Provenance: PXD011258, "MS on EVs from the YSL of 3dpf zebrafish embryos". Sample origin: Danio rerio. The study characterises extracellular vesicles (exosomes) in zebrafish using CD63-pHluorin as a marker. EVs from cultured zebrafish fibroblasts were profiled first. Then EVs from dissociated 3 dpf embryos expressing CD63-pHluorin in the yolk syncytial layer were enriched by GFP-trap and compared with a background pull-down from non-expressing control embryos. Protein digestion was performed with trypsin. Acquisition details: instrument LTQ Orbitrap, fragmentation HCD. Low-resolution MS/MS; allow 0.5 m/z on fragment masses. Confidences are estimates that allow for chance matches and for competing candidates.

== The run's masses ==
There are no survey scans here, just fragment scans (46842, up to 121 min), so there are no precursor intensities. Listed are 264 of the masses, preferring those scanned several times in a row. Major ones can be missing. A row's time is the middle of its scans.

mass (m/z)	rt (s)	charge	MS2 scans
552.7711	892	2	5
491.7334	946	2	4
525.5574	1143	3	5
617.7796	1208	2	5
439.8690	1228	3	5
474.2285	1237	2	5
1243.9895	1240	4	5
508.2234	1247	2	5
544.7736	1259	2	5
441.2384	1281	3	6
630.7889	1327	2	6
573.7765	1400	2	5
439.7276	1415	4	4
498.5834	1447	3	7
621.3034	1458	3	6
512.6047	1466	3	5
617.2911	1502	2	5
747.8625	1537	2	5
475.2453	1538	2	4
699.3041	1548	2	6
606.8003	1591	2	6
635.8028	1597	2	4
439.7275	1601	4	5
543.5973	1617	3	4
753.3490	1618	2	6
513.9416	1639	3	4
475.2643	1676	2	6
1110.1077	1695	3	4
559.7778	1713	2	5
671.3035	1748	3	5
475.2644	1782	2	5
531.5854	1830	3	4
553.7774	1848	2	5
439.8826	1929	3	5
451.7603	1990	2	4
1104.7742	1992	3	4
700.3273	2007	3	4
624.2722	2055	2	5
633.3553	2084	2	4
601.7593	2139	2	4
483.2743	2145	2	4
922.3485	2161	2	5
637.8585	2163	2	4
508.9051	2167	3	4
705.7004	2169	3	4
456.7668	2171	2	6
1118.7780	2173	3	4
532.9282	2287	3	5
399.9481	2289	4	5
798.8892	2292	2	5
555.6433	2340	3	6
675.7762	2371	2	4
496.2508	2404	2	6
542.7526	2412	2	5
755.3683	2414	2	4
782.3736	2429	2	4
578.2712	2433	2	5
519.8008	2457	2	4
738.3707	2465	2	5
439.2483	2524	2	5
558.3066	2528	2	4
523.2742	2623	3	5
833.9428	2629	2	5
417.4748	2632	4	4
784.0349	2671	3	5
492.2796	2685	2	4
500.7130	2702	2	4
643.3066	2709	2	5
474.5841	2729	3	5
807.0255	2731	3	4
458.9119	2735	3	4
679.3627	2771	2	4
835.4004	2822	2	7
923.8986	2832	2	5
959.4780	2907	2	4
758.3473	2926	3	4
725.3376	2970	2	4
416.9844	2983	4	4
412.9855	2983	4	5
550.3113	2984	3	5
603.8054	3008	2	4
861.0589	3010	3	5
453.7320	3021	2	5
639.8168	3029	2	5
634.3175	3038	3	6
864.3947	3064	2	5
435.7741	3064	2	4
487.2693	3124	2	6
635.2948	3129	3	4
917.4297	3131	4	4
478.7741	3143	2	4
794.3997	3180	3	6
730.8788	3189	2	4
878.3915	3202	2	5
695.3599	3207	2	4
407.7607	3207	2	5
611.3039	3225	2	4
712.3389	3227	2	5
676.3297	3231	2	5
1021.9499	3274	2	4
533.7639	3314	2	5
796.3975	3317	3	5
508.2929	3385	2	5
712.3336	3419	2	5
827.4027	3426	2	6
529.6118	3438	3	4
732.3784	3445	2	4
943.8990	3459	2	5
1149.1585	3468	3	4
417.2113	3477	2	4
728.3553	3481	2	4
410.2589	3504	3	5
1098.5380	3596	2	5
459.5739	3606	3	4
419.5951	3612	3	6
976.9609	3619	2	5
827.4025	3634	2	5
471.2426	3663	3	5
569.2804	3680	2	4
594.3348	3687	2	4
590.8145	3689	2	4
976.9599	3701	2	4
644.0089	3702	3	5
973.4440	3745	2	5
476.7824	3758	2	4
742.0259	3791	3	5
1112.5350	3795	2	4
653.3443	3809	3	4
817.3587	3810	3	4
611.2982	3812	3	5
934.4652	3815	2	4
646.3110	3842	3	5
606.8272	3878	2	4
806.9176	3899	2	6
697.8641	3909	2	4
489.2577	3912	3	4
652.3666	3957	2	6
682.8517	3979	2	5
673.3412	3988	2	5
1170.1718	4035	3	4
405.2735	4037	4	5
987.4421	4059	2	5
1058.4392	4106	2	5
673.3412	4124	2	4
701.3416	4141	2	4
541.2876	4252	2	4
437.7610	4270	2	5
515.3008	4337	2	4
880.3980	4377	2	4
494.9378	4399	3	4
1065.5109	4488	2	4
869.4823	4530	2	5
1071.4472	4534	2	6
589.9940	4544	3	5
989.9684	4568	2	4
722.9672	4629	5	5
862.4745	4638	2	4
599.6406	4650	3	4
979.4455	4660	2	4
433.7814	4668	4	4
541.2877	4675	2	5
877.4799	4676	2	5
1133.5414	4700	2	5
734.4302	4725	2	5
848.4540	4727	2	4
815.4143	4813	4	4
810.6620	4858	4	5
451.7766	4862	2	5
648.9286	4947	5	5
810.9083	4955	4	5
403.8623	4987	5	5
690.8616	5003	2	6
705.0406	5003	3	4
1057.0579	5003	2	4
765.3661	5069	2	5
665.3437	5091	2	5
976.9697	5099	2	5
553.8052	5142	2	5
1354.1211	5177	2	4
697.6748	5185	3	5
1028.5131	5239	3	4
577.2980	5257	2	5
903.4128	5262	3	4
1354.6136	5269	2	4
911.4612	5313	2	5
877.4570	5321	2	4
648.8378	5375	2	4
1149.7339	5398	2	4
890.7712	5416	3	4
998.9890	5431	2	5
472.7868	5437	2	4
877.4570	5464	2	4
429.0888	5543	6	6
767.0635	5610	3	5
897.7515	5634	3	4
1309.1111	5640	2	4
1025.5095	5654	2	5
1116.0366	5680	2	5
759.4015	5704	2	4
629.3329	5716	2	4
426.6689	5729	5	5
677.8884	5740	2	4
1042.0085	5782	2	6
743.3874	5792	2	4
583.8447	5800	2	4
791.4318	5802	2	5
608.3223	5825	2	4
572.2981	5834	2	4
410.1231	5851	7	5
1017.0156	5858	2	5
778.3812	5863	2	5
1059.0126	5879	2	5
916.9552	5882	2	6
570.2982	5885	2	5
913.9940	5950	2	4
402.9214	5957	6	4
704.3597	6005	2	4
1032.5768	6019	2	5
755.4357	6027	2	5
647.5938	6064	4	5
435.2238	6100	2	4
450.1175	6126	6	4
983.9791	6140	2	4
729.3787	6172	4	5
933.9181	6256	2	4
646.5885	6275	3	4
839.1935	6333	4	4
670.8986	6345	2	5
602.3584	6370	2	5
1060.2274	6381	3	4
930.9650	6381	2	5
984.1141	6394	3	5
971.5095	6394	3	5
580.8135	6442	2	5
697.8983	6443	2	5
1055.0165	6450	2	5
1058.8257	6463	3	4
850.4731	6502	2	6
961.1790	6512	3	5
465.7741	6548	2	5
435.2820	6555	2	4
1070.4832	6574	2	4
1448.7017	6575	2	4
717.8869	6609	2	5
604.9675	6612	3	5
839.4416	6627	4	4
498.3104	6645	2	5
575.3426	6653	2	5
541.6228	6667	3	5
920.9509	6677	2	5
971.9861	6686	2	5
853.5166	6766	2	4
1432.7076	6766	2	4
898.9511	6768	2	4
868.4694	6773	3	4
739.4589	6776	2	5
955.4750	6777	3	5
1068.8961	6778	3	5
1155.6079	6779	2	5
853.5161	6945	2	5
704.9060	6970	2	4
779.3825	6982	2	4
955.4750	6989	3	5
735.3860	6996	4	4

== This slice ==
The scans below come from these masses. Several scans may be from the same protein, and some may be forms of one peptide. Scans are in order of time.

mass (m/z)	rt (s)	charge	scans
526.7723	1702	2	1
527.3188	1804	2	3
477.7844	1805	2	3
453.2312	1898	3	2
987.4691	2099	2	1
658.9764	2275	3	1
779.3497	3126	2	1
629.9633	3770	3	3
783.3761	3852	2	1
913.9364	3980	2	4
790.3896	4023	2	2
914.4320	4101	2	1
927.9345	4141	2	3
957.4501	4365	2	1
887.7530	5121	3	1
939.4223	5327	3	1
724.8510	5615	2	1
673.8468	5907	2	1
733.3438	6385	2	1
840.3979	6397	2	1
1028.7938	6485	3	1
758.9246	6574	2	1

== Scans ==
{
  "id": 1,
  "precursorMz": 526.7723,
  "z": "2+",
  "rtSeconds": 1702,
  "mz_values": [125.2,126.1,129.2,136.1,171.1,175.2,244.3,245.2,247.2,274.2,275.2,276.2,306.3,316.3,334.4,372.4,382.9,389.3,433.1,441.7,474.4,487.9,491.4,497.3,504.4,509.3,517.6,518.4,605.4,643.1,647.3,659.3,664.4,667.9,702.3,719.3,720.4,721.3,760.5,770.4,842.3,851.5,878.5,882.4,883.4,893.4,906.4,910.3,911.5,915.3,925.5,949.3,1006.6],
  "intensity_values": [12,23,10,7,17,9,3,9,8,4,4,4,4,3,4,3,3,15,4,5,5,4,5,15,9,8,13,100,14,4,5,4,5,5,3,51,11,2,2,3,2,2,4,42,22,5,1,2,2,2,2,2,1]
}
Top candidate: [Acetyl]-KYNTDLTR
Assignment confidence: strong
Fragment matches:
* 719.3 = y6+
* 882.4 = y7+
* 883.4 = y7+ iso1
* 171.1 = b1+
* 389.3 = y3+
* 605.4 = y5+
* 517.6 = parent-H2O++
* 720.4 = y6+ iso1
* 504.4 = y4+
* 175.2 = y1+
* 136.1 = immonium Y
* 664.4 = b5+
* 647.3 = b5-NH3+
* 306.3 = a2+
* 334.4 = b2+
* 878.5 = b7+
* 702.3 = y6-NH3+
* 316.3 = b2-H2O+
* 760.5 = b6-NH3+

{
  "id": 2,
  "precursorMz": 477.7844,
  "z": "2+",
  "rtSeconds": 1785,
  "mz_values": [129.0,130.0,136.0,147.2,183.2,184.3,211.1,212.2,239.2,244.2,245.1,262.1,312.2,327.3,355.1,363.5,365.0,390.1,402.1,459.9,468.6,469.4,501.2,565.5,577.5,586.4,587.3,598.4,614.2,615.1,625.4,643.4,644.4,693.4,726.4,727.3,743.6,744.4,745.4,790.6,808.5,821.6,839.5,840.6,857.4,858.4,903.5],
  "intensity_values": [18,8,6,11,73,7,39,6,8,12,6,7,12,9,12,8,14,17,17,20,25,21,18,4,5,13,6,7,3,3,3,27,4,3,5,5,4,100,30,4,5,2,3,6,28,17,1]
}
Top candidate: PLTGPVKDK
Assignment confidence: very strong
Fragment matches:
* 744.4 = y7+
* 183.2 = a2+
* 211.1 = b2+
* 745.4 = y7+ iso1
* 857.4 = y8+
* 643.4 = y6+
* 468.6 = parent-H2O++
* 129.0 = y1-H2O+
* 858.4 = y8+ iso1
* 390.1 = y3+
* 586.4 = y5+
* 244.2 = y2-H2O+
* 312.2 = b3+
* 147.2 = y1+
* 262.1 = y2+
* 587.3 = y5+ iso1
* 840.6 = y8-NH3+
* 808.5 = b8+
* 726.4 = y7-H2O+
* 644.4 = y6+ iso1
* 839.5 = y8-H2O+
* 693.4 = b7+
* 625.4 = y6-H2O+

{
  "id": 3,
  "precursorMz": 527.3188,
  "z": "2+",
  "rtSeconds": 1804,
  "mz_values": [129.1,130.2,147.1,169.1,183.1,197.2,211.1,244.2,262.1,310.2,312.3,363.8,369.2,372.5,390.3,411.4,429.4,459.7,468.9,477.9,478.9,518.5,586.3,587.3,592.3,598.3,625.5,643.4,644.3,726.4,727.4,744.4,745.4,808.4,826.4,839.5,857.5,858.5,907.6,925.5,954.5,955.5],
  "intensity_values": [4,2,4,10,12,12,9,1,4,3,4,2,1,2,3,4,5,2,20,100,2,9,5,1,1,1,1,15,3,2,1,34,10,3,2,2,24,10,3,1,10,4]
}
Against scan 2, the neutral mass is about 99.07 Da heavier. Shared peaks include scan 2's y1+, y2+, y3+, y5+, y6+, y7+ and y8+. Moved by the same mass: that scan's b2+ to 310.2 (b3+ here), b3+ to 411.4 (b4+ here), b8+ to 907.6 (b9+ here).
Top candidate: VPLTGPVKDK
Assignment confidence: very strong
Fragment matches:
* 477.9 = y9++
* 744.4 = y7+
* 857.5 = y8+
* 468.9 = y9-H2O++
* 643.4 = y6+
* 197.2 = b2+
* 954.5 = y9+
* 858.5 = y8+ iso1
* 169.1 = a2+
* 745.4 = y7+ iso1
* 518.5 = parent-H2O++
* 429.4 = y8++
* 586.3 = y5+
* 147.1 = y1+
* 262.1 = y2+
* 955.5 = y9+ iso1
* 411.4 = b4+
* 129.1 = y1-H2O+
* 310.2 = b3+
* 907.6 = b9+
* 644.3 = y6+ iso1
* 390.3 = y3+
* 726.4 = y7-H2O+
* 839.5 = y8-H2O+
* 587.3 = y5+ iso1

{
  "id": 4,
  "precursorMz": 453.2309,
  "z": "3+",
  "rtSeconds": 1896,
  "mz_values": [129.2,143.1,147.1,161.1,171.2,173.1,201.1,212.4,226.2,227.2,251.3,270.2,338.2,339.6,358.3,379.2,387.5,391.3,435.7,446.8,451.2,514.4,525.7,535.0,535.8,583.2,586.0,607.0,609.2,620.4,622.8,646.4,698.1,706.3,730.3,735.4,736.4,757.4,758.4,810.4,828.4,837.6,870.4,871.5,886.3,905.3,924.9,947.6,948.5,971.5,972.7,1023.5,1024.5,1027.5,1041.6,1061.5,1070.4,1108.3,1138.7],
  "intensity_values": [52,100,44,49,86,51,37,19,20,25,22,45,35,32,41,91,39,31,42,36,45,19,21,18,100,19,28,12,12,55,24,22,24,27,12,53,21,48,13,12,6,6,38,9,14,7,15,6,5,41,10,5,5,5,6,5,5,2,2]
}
Top candidate: STVVTLHC[Carbamidomethyl]SPEK
Assignment confidence: very strong
Fragment matches:
* 535.8 = y9++
* 379.2 = y6++
* 620.4 = y5+
* 129.2 = y1-H2O+
* 161.1 = a2+
* 757.4 = y6+
* 147.1 = y1+
* 435.7 = y7++
* 971.5 = y8+
* 870.4 = y7+
* 758.4 = y6+ iso1
* 871.5 = y7+ iso1
* 1070.4 = y9+

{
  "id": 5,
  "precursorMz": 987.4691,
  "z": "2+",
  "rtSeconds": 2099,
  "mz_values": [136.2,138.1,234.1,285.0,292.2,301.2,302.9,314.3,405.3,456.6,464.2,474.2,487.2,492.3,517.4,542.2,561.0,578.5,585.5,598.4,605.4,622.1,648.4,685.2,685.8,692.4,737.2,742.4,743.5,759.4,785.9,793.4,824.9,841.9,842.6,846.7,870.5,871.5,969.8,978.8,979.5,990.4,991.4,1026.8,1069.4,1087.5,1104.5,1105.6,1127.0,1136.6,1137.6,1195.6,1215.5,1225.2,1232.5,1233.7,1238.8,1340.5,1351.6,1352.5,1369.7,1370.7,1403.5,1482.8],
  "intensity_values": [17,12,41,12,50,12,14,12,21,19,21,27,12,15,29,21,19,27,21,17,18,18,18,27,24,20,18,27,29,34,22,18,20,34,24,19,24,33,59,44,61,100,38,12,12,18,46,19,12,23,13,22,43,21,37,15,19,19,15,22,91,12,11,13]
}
Top candidate: YQLSIHQNPNSNNTESK
Assignment confidence: very strong
Fragment matches:
* 990.4 = y9+
* 1369.7 = y12+
* 292.2 = b2+
* 1104.5 = y10+
* 978.8 = parent-H2O++
* 1215.5 = y11-NH3+
* 234.1 = y2+
* 991.4 = y9+ iso1
* 1232.5 = y11+
* 841.9 = y15++
* 742.4 = b6+
* 474.2 = b4-H2O+
* 870.5 = b7+
* 685.8 = y12++
* 1195.6 = b10+
* 464.2 = y4+
* 405.3 = b3+
* 692.4 = y6+
* 1105.6 = y10+ iso1
* 1087.5 = y10-NH3+
* 605.4 = b5+
* 598.4 = b10++
* 1233.7 = y11+ iso1
* 1351.6 = y12-H2O+
* 492.3 = b4+
* 1370.7 = y12+ iso1

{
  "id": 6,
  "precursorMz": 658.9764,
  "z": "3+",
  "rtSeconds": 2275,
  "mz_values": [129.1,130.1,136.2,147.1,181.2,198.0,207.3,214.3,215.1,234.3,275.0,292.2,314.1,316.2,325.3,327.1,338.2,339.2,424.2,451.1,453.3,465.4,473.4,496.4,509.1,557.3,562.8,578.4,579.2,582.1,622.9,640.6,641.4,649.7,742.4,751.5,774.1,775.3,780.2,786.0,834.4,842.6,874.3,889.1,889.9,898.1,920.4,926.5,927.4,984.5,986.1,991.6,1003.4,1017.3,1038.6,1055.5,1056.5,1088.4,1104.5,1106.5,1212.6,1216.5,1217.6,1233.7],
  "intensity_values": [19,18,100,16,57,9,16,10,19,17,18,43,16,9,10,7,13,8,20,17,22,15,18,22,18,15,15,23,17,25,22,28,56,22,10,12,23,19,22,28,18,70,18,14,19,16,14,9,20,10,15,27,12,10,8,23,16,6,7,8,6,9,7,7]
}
Top candidate: YQLSIHQNPNSN[Deamidated]NTESK
Assignment confidence: weak
Not ruled out: YQLSIHQNPNSNN[Deamidated]TESK (very weak); YQLSIHQNPN[Deamidated]SNNTESK (very weak)
These differ only in where the modification sits.
Fragment matches (first sequence):
* 136.2 = immonium Y
* 842.6 = y15++
* 641.4 = b11++
* 292.2 = b2+
* 786.0 = y14++
* 991.6 = y9+
* 578.4 = y5+
* 496.4 = y9++
* 780.2 = y7+
* 129.1 = y1-H2O+
* 234.3 = y2+
* 147.1 = y1+
* 742.4 = b6+ or y13++
* 984.5 = b8+
* 1233.7 = y11+
* 1088.4 = y10-NH3+

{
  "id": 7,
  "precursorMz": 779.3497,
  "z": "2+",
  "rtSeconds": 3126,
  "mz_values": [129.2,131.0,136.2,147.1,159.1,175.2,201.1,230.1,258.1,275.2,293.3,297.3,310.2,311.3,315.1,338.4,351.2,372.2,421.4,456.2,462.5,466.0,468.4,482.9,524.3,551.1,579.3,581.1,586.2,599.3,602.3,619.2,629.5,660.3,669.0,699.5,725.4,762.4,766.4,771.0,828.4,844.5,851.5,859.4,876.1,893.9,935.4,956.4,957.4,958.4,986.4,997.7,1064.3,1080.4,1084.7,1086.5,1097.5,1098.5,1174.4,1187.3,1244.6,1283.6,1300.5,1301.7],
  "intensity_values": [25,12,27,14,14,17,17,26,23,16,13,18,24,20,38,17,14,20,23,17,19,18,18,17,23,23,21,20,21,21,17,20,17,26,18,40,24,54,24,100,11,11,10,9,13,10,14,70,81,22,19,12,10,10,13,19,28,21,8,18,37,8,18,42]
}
Top candidate: C[Carbamidomethyl]PGGTEPSLGYEYK
Assignment confidence: very strong
Fragment matches:
* 956.4 = y8+ or b10+
* 699.5 = y13++
* 315.1 = b3+
* 136.2 = immonium Y
* 230.1 = a2+
* 310.2 = y2+
* 258.1 = b2+
* 372.2 = b4+
* 1300.5 = y12+
* 602.3 = y4+
* 147.1 = y1+
* 859.4 = y7+
* 1283.6 = y12-NH3+

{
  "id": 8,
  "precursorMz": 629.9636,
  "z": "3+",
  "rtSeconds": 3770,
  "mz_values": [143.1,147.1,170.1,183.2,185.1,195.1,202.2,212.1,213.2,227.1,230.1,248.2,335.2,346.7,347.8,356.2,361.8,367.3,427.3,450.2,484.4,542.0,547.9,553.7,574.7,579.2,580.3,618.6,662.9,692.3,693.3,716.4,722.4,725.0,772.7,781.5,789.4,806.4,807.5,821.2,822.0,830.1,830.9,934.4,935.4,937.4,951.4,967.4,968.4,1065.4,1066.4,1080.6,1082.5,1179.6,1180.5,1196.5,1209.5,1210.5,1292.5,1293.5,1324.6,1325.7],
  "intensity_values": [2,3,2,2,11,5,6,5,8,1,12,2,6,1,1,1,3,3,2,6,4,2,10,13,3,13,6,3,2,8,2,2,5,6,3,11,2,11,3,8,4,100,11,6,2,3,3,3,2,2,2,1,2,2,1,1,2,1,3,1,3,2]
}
Top candidate: DNPLRPEEMNLEDSTK
Assignment confidence: very strong
Fragment matches:
* 830.1 = y14++
* 553.7 = y14+++
* 579.2 = y5+
* 230.1 = b2+
* 806.4 = y7+
* 781.5 = y13++
* 821.2 = b14++ or y14-H2O++
* 692.3 = y6+
* 725.0 = y12++
* 335.2 = y3+
* 580.3 = y5+ iso1
* 450.2 = y4+
* 202.2 = a2+
* 212.1 = b2-H2O+
* 147.1 = y1+
* 951.4 = b8+
* 807.5 = y7+ iso1
* 937.4 = y8+
* 1292.5 = y11+
* 789.4 = y7-NH3+
* 1179.6 = b10-NH3+
* 542.0 = b9++
* 248.2 = y2+
* 1066.4 = y9+
* 1082.5 = b9+
* 1293.5 = y11+ iso1
* 1180.5 = b10-NH3+ iso1

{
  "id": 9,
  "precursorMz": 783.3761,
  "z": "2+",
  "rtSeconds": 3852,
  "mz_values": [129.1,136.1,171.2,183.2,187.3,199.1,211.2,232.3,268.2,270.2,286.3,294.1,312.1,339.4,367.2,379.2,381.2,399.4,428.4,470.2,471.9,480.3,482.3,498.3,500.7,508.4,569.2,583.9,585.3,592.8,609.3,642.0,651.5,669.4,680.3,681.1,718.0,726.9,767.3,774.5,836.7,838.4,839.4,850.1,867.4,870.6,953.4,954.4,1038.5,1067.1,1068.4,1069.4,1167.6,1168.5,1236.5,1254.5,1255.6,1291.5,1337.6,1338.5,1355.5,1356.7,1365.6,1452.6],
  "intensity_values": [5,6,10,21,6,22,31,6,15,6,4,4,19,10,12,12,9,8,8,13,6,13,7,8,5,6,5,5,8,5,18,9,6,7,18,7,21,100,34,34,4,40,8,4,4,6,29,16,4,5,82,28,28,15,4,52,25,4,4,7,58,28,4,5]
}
Top candidate: LPTSVDDASATEFGR
Assignment confidence: very strong
Fragment matches:
* 726.9 = y14++
* 1068.4 = y10+
* 1355.5 = y13+
* 1254.5 = y12+
* 838.4 = y8+
* 774.5 = parent-H2O++
* 767.3 = y7+
* 211.2 = b2+
* 953.4 = y9+
* 1356.7 = y13+ iso1
* 1069.4 = y10+ iso1
* 1167.6 = y11+
* 1255.6 = y12+ iso1
* 183.2 = a2+
* 718.0 = y14-H2O++
* 312.1 = b3+
* 609.3 = y5+
* 680.3 = y6+
* 954.4 = y9+ iso1
* 1168.5 = y11+ iso1
* 470.2 = a5+
* 480.3 = b5-H2O+
* 379.2 = y3+
* 381.2 = b4-H2O+
* 498.3 = b5+
* 839.4 = y8+ iso1
* 399.4 = b4+
* 585.3 = a6+
* 681.1 = y6+ iso1
* 669.4 = y13-H2O++
* 1338.5 = y13-NH3+
* 232.3 = y2+
* 508.4 = y4+
* 1452.6 = y14+
* 1236.5 = y12-H2O+
* 1337.6 = y13-H2O+
* 294.1 = b3-H2O+

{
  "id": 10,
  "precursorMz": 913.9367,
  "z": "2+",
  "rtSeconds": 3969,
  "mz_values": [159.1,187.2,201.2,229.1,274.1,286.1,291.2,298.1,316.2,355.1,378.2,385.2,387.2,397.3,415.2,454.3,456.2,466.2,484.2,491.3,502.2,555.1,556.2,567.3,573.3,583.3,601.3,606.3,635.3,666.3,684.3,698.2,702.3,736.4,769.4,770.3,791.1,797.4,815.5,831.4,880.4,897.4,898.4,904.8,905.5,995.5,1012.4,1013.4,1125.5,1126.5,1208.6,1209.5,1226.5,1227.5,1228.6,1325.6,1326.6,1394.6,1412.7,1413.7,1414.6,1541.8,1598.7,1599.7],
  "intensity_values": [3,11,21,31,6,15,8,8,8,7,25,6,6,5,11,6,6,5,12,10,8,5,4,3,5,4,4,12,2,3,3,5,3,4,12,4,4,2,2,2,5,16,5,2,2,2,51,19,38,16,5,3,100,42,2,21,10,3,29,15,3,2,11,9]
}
Top candidate: VEGESVTLDQYDISGSK
Assignment confidence: very strong
Fragment matches:
* 1226.5 = y11+
* 1012.4 = y9+
* 1227.5 = y11+ iso1
* 1125.5 = y10+
* 229.1 = b2+
* 1412.7 = y13+
* 378.2 = y4+
* 201.2 = a2+
* 1325.6 = y12+
* 1013.4 = y9+ iso1
* 897.4 = y8+
* 1126.5 = y10+ iso1
* 286.1 = b3+
* 1413.7 = y13+ iso1
* 769.4 = y7+
* 484.2 = b5-H2O+
* 606.3 = y6+
* 1598.7 = y15+
* 415.2 = b4+
* 491.3 = y5+
* 1326.6 = y12+ iso1
* 1599.7 = y15+ iso1
* 291.2 = y3+
* 502.2 = b5+
* 387.2 = a4+
* 274.1 = y3-NH3+
* 397.3 = b4-H2O+
* 880.4 = y8-NH3+
* 1208.6 = y11-H2O+
* 898.4 = y8+ iso1
* 573.3 = a6+
* 601.3 = b6+
* 770.3 = y7+ iso1
* 583.3 = b6-H2O+
* 702.3 = b7+
* 684.3 = b7-H2O+
* 1394.6 = y13-H2O+
* 1541.8 = y14+
* 904.8 = parent-H2O++
* 797.4 = b8-H2O+
* 815.5 = b8+
* 995.5 = y9-NH3+

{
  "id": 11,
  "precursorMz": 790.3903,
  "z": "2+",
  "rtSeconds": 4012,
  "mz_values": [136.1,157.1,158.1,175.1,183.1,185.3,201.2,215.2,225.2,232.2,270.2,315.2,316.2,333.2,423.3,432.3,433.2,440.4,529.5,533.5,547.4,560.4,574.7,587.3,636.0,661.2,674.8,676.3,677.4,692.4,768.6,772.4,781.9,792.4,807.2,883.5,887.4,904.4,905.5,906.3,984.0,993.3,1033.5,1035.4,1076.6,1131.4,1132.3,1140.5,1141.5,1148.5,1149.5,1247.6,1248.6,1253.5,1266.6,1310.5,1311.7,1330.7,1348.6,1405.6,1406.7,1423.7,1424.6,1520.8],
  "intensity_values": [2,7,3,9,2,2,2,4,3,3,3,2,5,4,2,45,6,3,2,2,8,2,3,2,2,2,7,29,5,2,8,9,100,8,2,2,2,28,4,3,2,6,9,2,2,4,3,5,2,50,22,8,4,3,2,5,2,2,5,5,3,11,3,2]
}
Top candidate: RIGIFSDDEDVTGR
Assignment confidence: very strong
Fragment matches:
* 1148.5 = b10+
* 432.3 = y4+
* 676.3 = y6+
* 904.4 = b8+
* 1149.5 = b10+ iso1
* 1423.7 = y13+
* 175.1 = y1+
* 772.4 = b7-NH3+
* 1033.5 = b9+
* 547.4 = y5+
* 1247.6 = b11+
* 157.1 = y1-H2O+
* 433.2 = y4+ iso1
* 993.3 = y9+
* 316.2 = y3-NH3+
* 677.4 = y6+ iso1
* 1310.5 = y12+
* 1140.5 = y10+
* 1348.6 = b12+
* 905.5 = b8+ iso1
* 333.2 = y3+
* 1248.6 = b11+ iso1
* 215.2 = y2-NH3+
* 1131.4 = b10-NH3+
* 270.2 = b2+
* 1132.3 = b10-NH3+ iso1
* 232.2 = y2+
* 1253.5 = y11+
* 440.4 = b4+
* 1424.6 = y13+ iso1
* 587.3 = b5+
* 887.4 = b8-NH3+
* 1141.5 = y10+ iso1
* 1311.7 = y12+ iso1
* 423.3 = b4-NH3+

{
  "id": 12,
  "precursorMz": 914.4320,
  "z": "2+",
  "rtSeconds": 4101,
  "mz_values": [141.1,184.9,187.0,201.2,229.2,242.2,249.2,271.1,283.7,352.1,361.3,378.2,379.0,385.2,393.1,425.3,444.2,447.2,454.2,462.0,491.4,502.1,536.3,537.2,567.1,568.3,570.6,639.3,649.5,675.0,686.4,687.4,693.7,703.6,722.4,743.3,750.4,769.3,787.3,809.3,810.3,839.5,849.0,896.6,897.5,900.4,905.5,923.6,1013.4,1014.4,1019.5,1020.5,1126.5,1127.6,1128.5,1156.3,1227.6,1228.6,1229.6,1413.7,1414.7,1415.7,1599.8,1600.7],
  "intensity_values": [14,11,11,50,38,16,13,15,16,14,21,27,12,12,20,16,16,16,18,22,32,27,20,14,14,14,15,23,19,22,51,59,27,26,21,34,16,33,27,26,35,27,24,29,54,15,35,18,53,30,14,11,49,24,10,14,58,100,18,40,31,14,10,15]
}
Against scan 10, the neutral mass is about 0.99 Da heavier. Recurring here: that scan's b2+, b5+, y4+, y5+ and y7+.
Top candidate: VEGESVTLDQ[Deamidated]YDISGSK
Assignment confidence: strong
Fragment matches:
* 1227.6 = y11+
* 1013.4 = y9+
* 201.2 = a2+
* 1126.5 = y10+
* 1413.7 = y13+
* 229.2 = b2+
* 905.5 = parent-H2O++
* 769.3 = y7+
* 491.4 = y5+
* 1414.7 = y13+ iso1
* 1014.4 = y9+ iso1
* 378.2 = y4+
* 502.1 = b5+
* 1127.6 = y10+ iso1
* 1599.8 = y15+

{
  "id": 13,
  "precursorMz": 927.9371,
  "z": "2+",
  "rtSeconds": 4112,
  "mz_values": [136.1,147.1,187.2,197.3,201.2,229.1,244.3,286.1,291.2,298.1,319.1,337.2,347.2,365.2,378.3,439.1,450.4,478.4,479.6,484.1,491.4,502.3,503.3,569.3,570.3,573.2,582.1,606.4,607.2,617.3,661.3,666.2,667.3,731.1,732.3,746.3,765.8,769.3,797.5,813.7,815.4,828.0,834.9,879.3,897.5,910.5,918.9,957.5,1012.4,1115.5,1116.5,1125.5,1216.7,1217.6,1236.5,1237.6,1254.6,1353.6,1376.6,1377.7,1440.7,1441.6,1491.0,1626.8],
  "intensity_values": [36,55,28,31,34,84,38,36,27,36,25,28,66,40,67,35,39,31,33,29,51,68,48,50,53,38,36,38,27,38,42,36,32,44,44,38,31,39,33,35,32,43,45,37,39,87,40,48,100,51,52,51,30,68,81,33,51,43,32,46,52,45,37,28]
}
Compared with scan 10, the neutral mass is about 28.00 Da heavier. Shared peaks include scan 10's y3+, y4+, y5+, y6+, y7+, y8+, y9+ and y10+. Shifted by that mass: scan 10's y11+ to 1254.6, y12+ to 1353.6, y13+ to 1440.7, y15+ to 1626.8.
Top candidate: VEGESVT[Formyl]LDQYDISGSK
Assignment confidence: strong
Fragment matches:
* 1012.4 = y9+
* 229.1 = b2+
* 502.3 = b5+
* 378.3 = y4+
* 147.1 = y1+
* 1440.7 = y13+
* 491.4 = y5+
* 1254.6 = y11+
* 1125.5 = y10+
* 1441.6 = y13+ iso1
* 1353.6 = y12+
* 918.9 = parent-H2O++
* 897.5 = y8+
* 769.3 = y7+
* 606.4 = y6+
* 286.1 = b3+
* 136.1 = immonium Y
* 201.2 = a2+
* 484.1 = b5-H2O+
* 1626.8 = y15+
* 291.2 = y3+

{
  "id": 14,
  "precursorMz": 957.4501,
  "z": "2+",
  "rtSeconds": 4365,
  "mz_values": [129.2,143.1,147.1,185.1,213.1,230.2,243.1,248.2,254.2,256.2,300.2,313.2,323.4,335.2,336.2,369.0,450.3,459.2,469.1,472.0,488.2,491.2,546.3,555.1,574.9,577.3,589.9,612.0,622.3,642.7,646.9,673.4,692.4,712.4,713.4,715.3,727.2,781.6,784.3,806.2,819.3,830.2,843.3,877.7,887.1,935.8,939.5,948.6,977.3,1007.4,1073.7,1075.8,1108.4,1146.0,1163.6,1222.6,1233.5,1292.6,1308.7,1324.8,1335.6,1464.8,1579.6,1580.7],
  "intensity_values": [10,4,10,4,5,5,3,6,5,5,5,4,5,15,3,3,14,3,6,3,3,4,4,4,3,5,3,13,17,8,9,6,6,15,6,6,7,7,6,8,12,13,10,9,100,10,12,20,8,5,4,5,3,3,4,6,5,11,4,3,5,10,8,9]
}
Compared with scan 8, this peptide measures about 26.02 Da heavier. Recurring here: that scan's y1+, y2+, y3+, y4+, y6+, y11+ and y14++. Moved by the same mass: that scan's b2+ to 256.2, b8+ to 977.3, b9+ to 1108.4.
Top candidate: [Delta:H(2)C(2)]-DNPLRPEEMNLEDSTK
Assignment confidence: strong
Fragment matches:
* 887.1 = y15++
* 948.6 = parent-H2O++
* 622.3 = b5+
* 335.2 = y3+
* 450.3 = y4+
* 830.2 = y14++
* 612.0 = b10++
* 1292.6 = y11+
* 1464.8 = b12+
* 147.1 = y1+
* 129.2 = y1-H2O+
* 1580.7 = b13+ iso1
* 646.9 = y11++
* 1579.6 = b13+
* 977.3 = b8+
* 248.2 = y2+
* 1222.6 = b10+
* 692.4 = y6+
* 469.1 = y8++
* 256.2 = b2+
* 1335.6 = b11+
* 230.2 = y2-H2O+
* 1108.4 = b9+

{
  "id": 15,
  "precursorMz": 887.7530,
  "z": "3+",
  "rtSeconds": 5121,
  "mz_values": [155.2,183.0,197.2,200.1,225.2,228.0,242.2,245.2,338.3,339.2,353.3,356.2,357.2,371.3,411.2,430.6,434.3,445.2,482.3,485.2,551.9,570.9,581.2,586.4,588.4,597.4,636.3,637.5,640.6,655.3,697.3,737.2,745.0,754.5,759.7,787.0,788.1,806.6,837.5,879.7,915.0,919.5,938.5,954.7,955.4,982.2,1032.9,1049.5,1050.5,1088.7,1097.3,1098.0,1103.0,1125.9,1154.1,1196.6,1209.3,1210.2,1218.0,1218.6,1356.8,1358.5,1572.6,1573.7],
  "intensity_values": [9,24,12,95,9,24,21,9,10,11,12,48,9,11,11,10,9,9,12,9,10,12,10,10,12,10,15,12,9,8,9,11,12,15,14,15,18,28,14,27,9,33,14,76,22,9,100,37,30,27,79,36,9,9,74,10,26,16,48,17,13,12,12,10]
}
Top candidate: NIQIEGVAYTSEC[Carbamidomethyl]FPC[Carbamidomethyl]RPGTFSK
Assignment confidence: very strong
Fragment matches:
* 1032.9 = y18++
* 200.1 = a2+
* 1097.3 = y19++
* 954.7 = y16++
* 1218.0 = y21++
* 356.2 = b3+
* 1049.5 = y9+
* 1050.5 = y9+ iso1
* 228.0 = b2+
* 636.3 = y6+
* 787.0 = y13++
* 754.5 = b7+
* 837.5 = y14++
* 1572.6 = y13+
* 482.3 = y4+
* 339.2 = b3-NH3+
* 338.3 = b3-H2O+
* 1196.6 = y10+
* 1573.7 = y13+ iso1
* 581.2 = b5-NH3+
* 357.2 = b3+ iso1
* 655.3 = b6+

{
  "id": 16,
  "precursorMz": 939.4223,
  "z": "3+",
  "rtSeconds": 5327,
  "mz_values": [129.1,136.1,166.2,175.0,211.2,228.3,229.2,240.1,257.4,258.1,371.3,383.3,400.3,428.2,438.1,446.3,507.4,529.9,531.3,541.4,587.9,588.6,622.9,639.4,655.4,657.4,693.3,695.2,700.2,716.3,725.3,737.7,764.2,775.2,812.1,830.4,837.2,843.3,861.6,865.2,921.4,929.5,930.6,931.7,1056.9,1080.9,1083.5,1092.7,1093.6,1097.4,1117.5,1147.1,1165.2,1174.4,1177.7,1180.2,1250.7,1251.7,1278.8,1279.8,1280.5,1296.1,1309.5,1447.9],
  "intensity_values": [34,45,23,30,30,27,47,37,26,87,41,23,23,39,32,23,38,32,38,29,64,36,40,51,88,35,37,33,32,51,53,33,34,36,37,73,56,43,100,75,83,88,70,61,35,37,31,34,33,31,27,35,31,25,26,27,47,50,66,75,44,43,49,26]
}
Top candidate: EQPMDDENKDSFQSAYVELGGLGER picked at isotope +2
Assignment confidence: strong
Fragment matches:
* 929.5 = y9+
* 258.1 = b2+
* 830.4 = y8+
* 716.3 = b6+
* 1250.7 = y12+
* 136.1 = immonium Y
* 531.3 = y5+
* 1092.7 = y10+
* 1165.2 = y21++
* 175.0 = y1+
* 1174.4 = a10+

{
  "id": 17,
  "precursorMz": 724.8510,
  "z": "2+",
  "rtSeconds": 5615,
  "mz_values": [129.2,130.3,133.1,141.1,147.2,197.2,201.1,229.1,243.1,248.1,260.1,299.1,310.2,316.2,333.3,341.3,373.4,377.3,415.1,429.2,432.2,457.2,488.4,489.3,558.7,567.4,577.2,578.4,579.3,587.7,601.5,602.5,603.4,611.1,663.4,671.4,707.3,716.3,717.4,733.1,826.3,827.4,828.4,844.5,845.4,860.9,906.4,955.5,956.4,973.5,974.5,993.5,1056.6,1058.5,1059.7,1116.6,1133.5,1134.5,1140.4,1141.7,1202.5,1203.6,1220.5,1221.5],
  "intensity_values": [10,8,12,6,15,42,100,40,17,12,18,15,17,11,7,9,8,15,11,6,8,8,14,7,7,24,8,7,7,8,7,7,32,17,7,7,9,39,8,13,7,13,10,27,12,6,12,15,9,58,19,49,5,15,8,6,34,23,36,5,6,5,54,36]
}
Top candidate: DLSC[Carbamidomethyl]EQLDDILK
Assignment confidence: very strong
Fragment matches:
* 201.1 = a2+
* 973.5 = y8+
* 1220.5 = y10+
* 229.1 = b2+
* 1221.5 = y10+ iso1
* 1133.5 = y9+
* 603.4 = y5+
* 844.5 = y7+
* 567.4 = y9++
* 1134.5 = y9+ iso1
* 974.5 = y8+ iso1
* 260.1 = y2+
* 243.1 = y2-NH3+
* 611.1 = y10++
* 955.5 = y8-H2O+
* 147.2 = y1+
* 488.4 = y4+
* 827.4 = y7-NH3+
* 733.1 = b6+
* 845.4 = y7+ iso1
* 316.2 = b3+
* 129.2 = y1-H2O+
* 956.4 = y8-H2O+ iso1
* 373.4 = y3+
* 577.2 = a5+
* 826.3 = y7-H2O+
* 1116.6 = y9-NH3+
* 1202.5 = y10-H2O+

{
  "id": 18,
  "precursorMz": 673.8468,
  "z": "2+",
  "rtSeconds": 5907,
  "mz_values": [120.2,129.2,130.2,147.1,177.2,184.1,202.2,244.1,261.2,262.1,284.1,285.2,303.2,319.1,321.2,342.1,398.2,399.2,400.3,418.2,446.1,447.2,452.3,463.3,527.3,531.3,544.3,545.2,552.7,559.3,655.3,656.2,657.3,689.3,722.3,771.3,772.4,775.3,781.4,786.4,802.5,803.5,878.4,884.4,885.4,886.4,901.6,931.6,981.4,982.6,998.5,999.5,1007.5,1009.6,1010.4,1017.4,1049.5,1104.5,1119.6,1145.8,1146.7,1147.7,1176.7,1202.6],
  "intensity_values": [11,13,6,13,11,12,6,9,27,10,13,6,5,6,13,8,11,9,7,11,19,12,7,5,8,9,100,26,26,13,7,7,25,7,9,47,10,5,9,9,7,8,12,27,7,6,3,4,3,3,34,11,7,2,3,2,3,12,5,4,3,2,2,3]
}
Top candidate: GSGFNINLPWNK
Assignment confidence: very strong
Fragment matches:
* 544.3 = y4+
* 771.3 = y6+
* 998.5 = y8+
* 884.4 = y7+
* 261.2 = y2+
* 545.2 = y4+ iso1
* 657.3 = y5+
* 446.1 = b5-NH3+
* 321.2 = a4+
* 129.2 = y1-H2O+
* 559.3 = b6-NH3+
* 147.1 = y1+
* 447.2 = y3+
* 184.1 = b3-H2O+
* 999.5 = y8+ iso1
* 120.2 = immonium F
* 772.4 = y6+ iso1
* 244.1 = y2-NH3+
* 786.4 = b8-NH3+
* 803.5 = b8+
* 885.4 = y7+ iso1
* 202.2 = b3+
* 775.3 = a8+
* 463.3 = b5+
* 1202.6 = y10+

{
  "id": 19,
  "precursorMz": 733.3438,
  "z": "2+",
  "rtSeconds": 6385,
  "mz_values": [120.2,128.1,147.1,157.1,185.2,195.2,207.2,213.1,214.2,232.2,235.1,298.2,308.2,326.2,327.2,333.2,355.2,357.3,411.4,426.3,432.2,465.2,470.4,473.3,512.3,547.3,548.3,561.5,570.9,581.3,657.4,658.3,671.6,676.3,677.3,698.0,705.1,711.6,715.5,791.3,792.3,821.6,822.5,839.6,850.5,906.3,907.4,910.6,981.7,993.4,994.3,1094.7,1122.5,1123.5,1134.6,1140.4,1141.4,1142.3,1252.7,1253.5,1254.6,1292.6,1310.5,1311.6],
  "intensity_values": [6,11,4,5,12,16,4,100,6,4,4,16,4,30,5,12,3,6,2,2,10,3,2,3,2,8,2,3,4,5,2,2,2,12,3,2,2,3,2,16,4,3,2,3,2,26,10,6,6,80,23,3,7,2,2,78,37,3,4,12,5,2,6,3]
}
Relative to scan 11, the neutral mass is about 114.09 Da lighter. The peaks in common include that scan's y3+, y4+, y5+, y6+, y9+, y10+, y11+ and y12+. Moved by the same mass: that scan's b4+ to 326.2 (b3+ here), b5+ to 473.3 (b4+ here).
Top candidate: [Acetyl]-IGIFSDDEDVTGR
Assignment confidence: moderate
Fragment matches:
* 213.1 = b2+
* 993.4 = y9+
* 1140.4 = y10+
* 1141.4 = y10+ iso1
* 326.2 = b3+
* 906.3 = y8+
* 994.3 = y9+ iso1
* 791.3 = y7+
* 298.2 = a3+
* 195.2 = b2-H2O+
* 185.2 = a2+
* 1253.5 = y11+
* 676.3 = y6+
* 333.2 = y3+
* 128.1 = a1+
* 432.2 = y4+
* 907.4 = y8+ iso1
* 547.3 = y5+
* 1122.5 = y10-H2O+
* 1310.5 = y12+
* 120.2 = immonium F
* 1254.6 = y11+ iso1
* 157.1 = y1-H2O+
* 308.2 = b3-H2O+
* 570.9 = y10++
* 232.2 = y2+
* 792.3 = y7+ iso1
* 473.3 = b4+
* 1311.6 = y12+ iso1
* 677.3 = y6+ iso1
* 548.3 = y5+ iso1
* 1292.6 = y12-H2O+

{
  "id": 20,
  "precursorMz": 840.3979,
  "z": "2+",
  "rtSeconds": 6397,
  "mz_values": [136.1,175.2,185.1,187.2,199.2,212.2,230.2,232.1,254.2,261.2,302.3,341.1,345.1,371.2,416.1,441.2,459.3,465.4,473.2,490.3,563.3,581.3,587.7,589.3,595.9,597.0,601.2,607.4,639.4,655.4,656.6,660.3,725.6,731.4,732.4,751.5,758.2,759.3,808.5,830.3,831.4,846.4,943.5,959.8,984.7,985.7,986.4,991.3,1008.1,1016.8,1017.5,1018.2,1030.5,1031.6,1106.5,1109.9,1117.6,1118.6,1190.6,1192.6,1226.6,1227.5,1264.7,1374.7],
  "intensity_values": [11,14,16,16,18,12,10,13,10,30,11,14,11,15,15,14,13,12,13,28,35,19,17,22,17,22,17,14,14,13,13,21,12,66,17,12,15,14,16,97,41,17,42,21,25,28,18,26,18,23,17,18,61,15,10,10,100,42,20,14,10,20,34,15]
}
Top candidate: ADDNFSSIVAAVEEGR
Assignment confidence: very strong
Fragment matches:
* 1117.6 = y11+
* 830.3 = y8+
* 731.4 = y7+
* 1030.5 = y10+
* 1118.6 = y11+ iso1
* 943.5 = y9+
* 563.3 = b5+
* 1264.7 = y12+
* 490.3 = y4+
* 589.3 = y5+
* 660.3 = y6+
* 1190.6 = b12+
* 732.4 = y7+ iso1
* 1031.6 = y10+ iso1
* 416.1 = b4+
* 175.2 = y1+
* 232.1 = y2+
* 473.2 = y4-NH3+

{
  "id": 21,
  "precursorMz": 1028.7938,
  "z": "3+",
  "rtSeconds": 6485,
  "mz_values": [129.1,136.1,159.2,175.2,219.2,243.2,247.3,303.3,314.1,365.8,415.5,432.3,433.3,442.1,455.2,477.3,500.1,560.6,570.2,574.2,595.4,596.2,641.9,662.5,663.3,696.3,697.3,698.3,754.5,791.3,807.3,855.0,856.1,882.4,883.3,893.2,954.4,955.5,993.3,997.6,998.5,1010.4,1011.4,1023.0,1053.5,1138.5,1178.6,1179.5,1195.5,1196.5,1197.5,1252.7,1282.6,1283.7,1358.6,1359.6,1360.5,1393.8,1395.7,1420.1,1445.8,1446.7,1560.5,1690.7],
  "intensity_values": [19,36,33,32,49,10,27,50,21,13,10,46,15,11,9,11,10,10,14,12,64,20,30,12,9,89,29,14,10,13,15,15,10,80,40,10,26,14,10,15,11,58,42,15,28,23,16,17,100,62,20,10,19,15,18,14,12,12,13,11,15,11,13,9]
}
Top candidate: VFWDDKYVNDLEDSYGQQWTYEQR
Assignment confidence: very strong
Fragment matches:
* 1195.5 = y9+
* 696.3 = y5+
* 882.4 = y6+
* 595.4 = y4+
* 1196.5 = y9+ iso1
* 1010.4 = y7+
* 303.3 = y2+
* 219.2 = a2+
* 432.3 = y3+
* 1011.4 = y7+ iso1
* 883.3 = y6+ iso1
* 136.1 = immonium Y
* 159.2 = immonium W
* 175.2 = y1+
* 641.9 = b10++
* 697.3 = y5+ iso1
* 1053.5 = b8+
* 954.4 = b7+
* 1138.5 = y8+
* 596.2 = y4+ iso1
* 1282.6 = b10+
* 1358.6 = y10+
* 1178.6 = y9-NH3+
* 1283.7 = b10+ iso1
* 1023.0 = parent-H2O+++
* 855.0 = b14-H2O++
* 955.5 = b7+ iso1
* 1359.6 = y10+ iso1
* 1395.7 = b11+
* 791.3 = b6+
* 1560.5 = y12+
* 1420.1 = y22++
* 993.3 = y7-NH3+

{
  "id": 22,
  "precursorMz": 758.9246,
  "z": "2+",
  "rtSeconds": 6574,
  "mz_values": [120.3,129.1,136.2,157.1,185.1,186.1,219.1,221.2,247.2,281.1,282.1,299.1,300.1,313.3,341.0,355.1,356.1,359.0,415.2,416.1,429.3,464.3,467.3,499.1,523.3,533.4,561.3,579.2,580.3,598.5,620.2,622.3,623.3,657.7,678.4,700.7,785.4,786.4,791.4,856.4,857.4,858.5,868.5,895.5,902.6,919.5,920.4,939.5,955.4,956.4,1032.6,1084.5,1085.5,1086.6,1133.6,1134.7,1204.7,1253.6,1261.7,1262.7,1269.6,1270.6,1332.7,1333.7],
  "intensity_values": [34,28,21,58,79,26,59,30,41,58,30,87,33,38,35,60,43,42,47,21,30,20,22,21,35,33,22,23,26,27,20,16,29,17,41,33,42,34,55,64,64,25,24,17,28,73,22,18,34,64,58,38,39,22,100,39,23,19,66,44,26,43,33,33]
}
Top candidate: LAAGATLQLVDSVMK
Assignment confidence: very strong
Fragment matches:
* 1133.6 = y10+
* 185.1 = b2+
* 919.5 = y8+
* 1261.7 = y12+
* 1032.6 = y9+
* 157.1 = a2+
* 791.4 = y7+
* 1262.7 = y12+ iso1
* 678.4 = y6+
* 1134.7 = y10+ iso1
* 313.3 = b4+
* 1333.7 = y13+ iso1
* 1332.7 = y13+
* 129.1 = y1-H2O+
* 598.5 = b7+
* 580.3 = b7-H2O+
* 579.2 = y5+
* 1204.7 = y11+
* 920.4 = y8+ iso1
* 561.3 = y5-H2O+
* 467.3 = b6-H2O+
* 464.3 = y4+
* 622.3 = y12-H2O++

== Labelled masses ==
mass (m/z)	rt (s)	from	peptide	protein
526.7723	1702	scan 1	[Acetyl]-KYNTDLTR	atp1a1a.1
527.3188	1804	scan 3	VPLTGPVKDK	atp2a1
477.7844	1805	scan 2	PLTGPVKDK	atp2a1
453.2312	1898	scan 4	STVVTLHC[Carbamidomethyl]SPEK	elapor2b
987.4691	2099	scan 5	YQLSIHQNPNSNNTESK	atp1a1a.1
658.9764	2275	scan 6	YQLSIHQNPNSN[Deamidated]NTESK (site uncertain)	atp1a1a.1
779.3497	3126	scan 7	C[Carbamidomethyl]PGGTEPSLGYEYK	elapor2b
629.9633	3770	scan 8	DNPLRPEEMNLEDSTK	atp2a1
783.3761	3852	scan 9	LPTSVDDASATEFGR	elapor2b
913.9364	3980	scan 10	VEGESVTLDQYDISGSK	atp2a1
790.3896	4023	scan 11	RIGIFSDDEDVTGR	atp2a1
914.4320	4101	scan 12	VEGESVTLDQ[Deamidated]YDISGSK	atp2a1
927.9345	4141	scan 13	VEGESVT[Formyl]LDQYDISGSK	atp2a1
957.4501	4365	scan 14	[Delta:H(2)C(2)]-DNPLRPEEMNLEDSTK	atp2a1
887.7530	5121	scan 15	NIQIEGVAYTSEC[Carbamidomethyl]FPC[Carbamidomethyl]RPGTFSK	elapor2b
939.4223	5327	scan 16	EQPMDDENKDSFQSAYVELGGLGER picked at isotope +2	a variant or close relative of atp1a1a.1
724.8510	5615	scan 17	DLSC[Carbamidomethyl]EQLDDILK	a variant or close relative of atp1a1a.1
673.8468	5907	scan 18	GSGFNINLPWNK	hdac10
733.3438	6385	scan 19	[Acetyl]-IGIFSDDEDVTGR (uncertain)	atp2a1, if the peptide is right
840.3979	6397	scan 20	ADDNFSSIVAAVEEGR	atp2a1
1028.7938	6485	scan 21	VFWDDKYVNDLEDSYGQQWTYEQR	atp1a1a.1
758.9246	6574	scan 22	LAAGATLQLVDSVMK	hdac10

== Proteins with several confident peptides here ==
- Scans 1, 5, 6, 16, 17 and 21: 5 peptides of Sodium/potassium-transporting ATPase subunit alpha (atp1a1a.1, Q9DGL6) or of its close relatives.
- Scans 2, 3, 8, 10, 11, 12, 13, 14 and 20: 6 peptides of Calcium-transporting ATPase (atp2a1, Q642Z0). These scans cover residues 372-388, 535-544, 568-583, 638-651 and 736-751 of its 994 residues. Scan 19 may belong here too.
- Scans 4, 7, 9 and 15: 4 peptides of Endosome/lysosome-associated apoptosis and autophagy regulator family member 2 isoform X1 (elapor2b, A0A8M2BBU3). These scans cover residues 247-269, 396-409, 466-480 and 800-811 of its 1005 residues.
- Scans 18 and 22: 2 peptides of Polyamine deacetylase HDAC10 (hdac10, F1QCV2). These scans cover residues 107-121 and 221-232 of its 675 residues.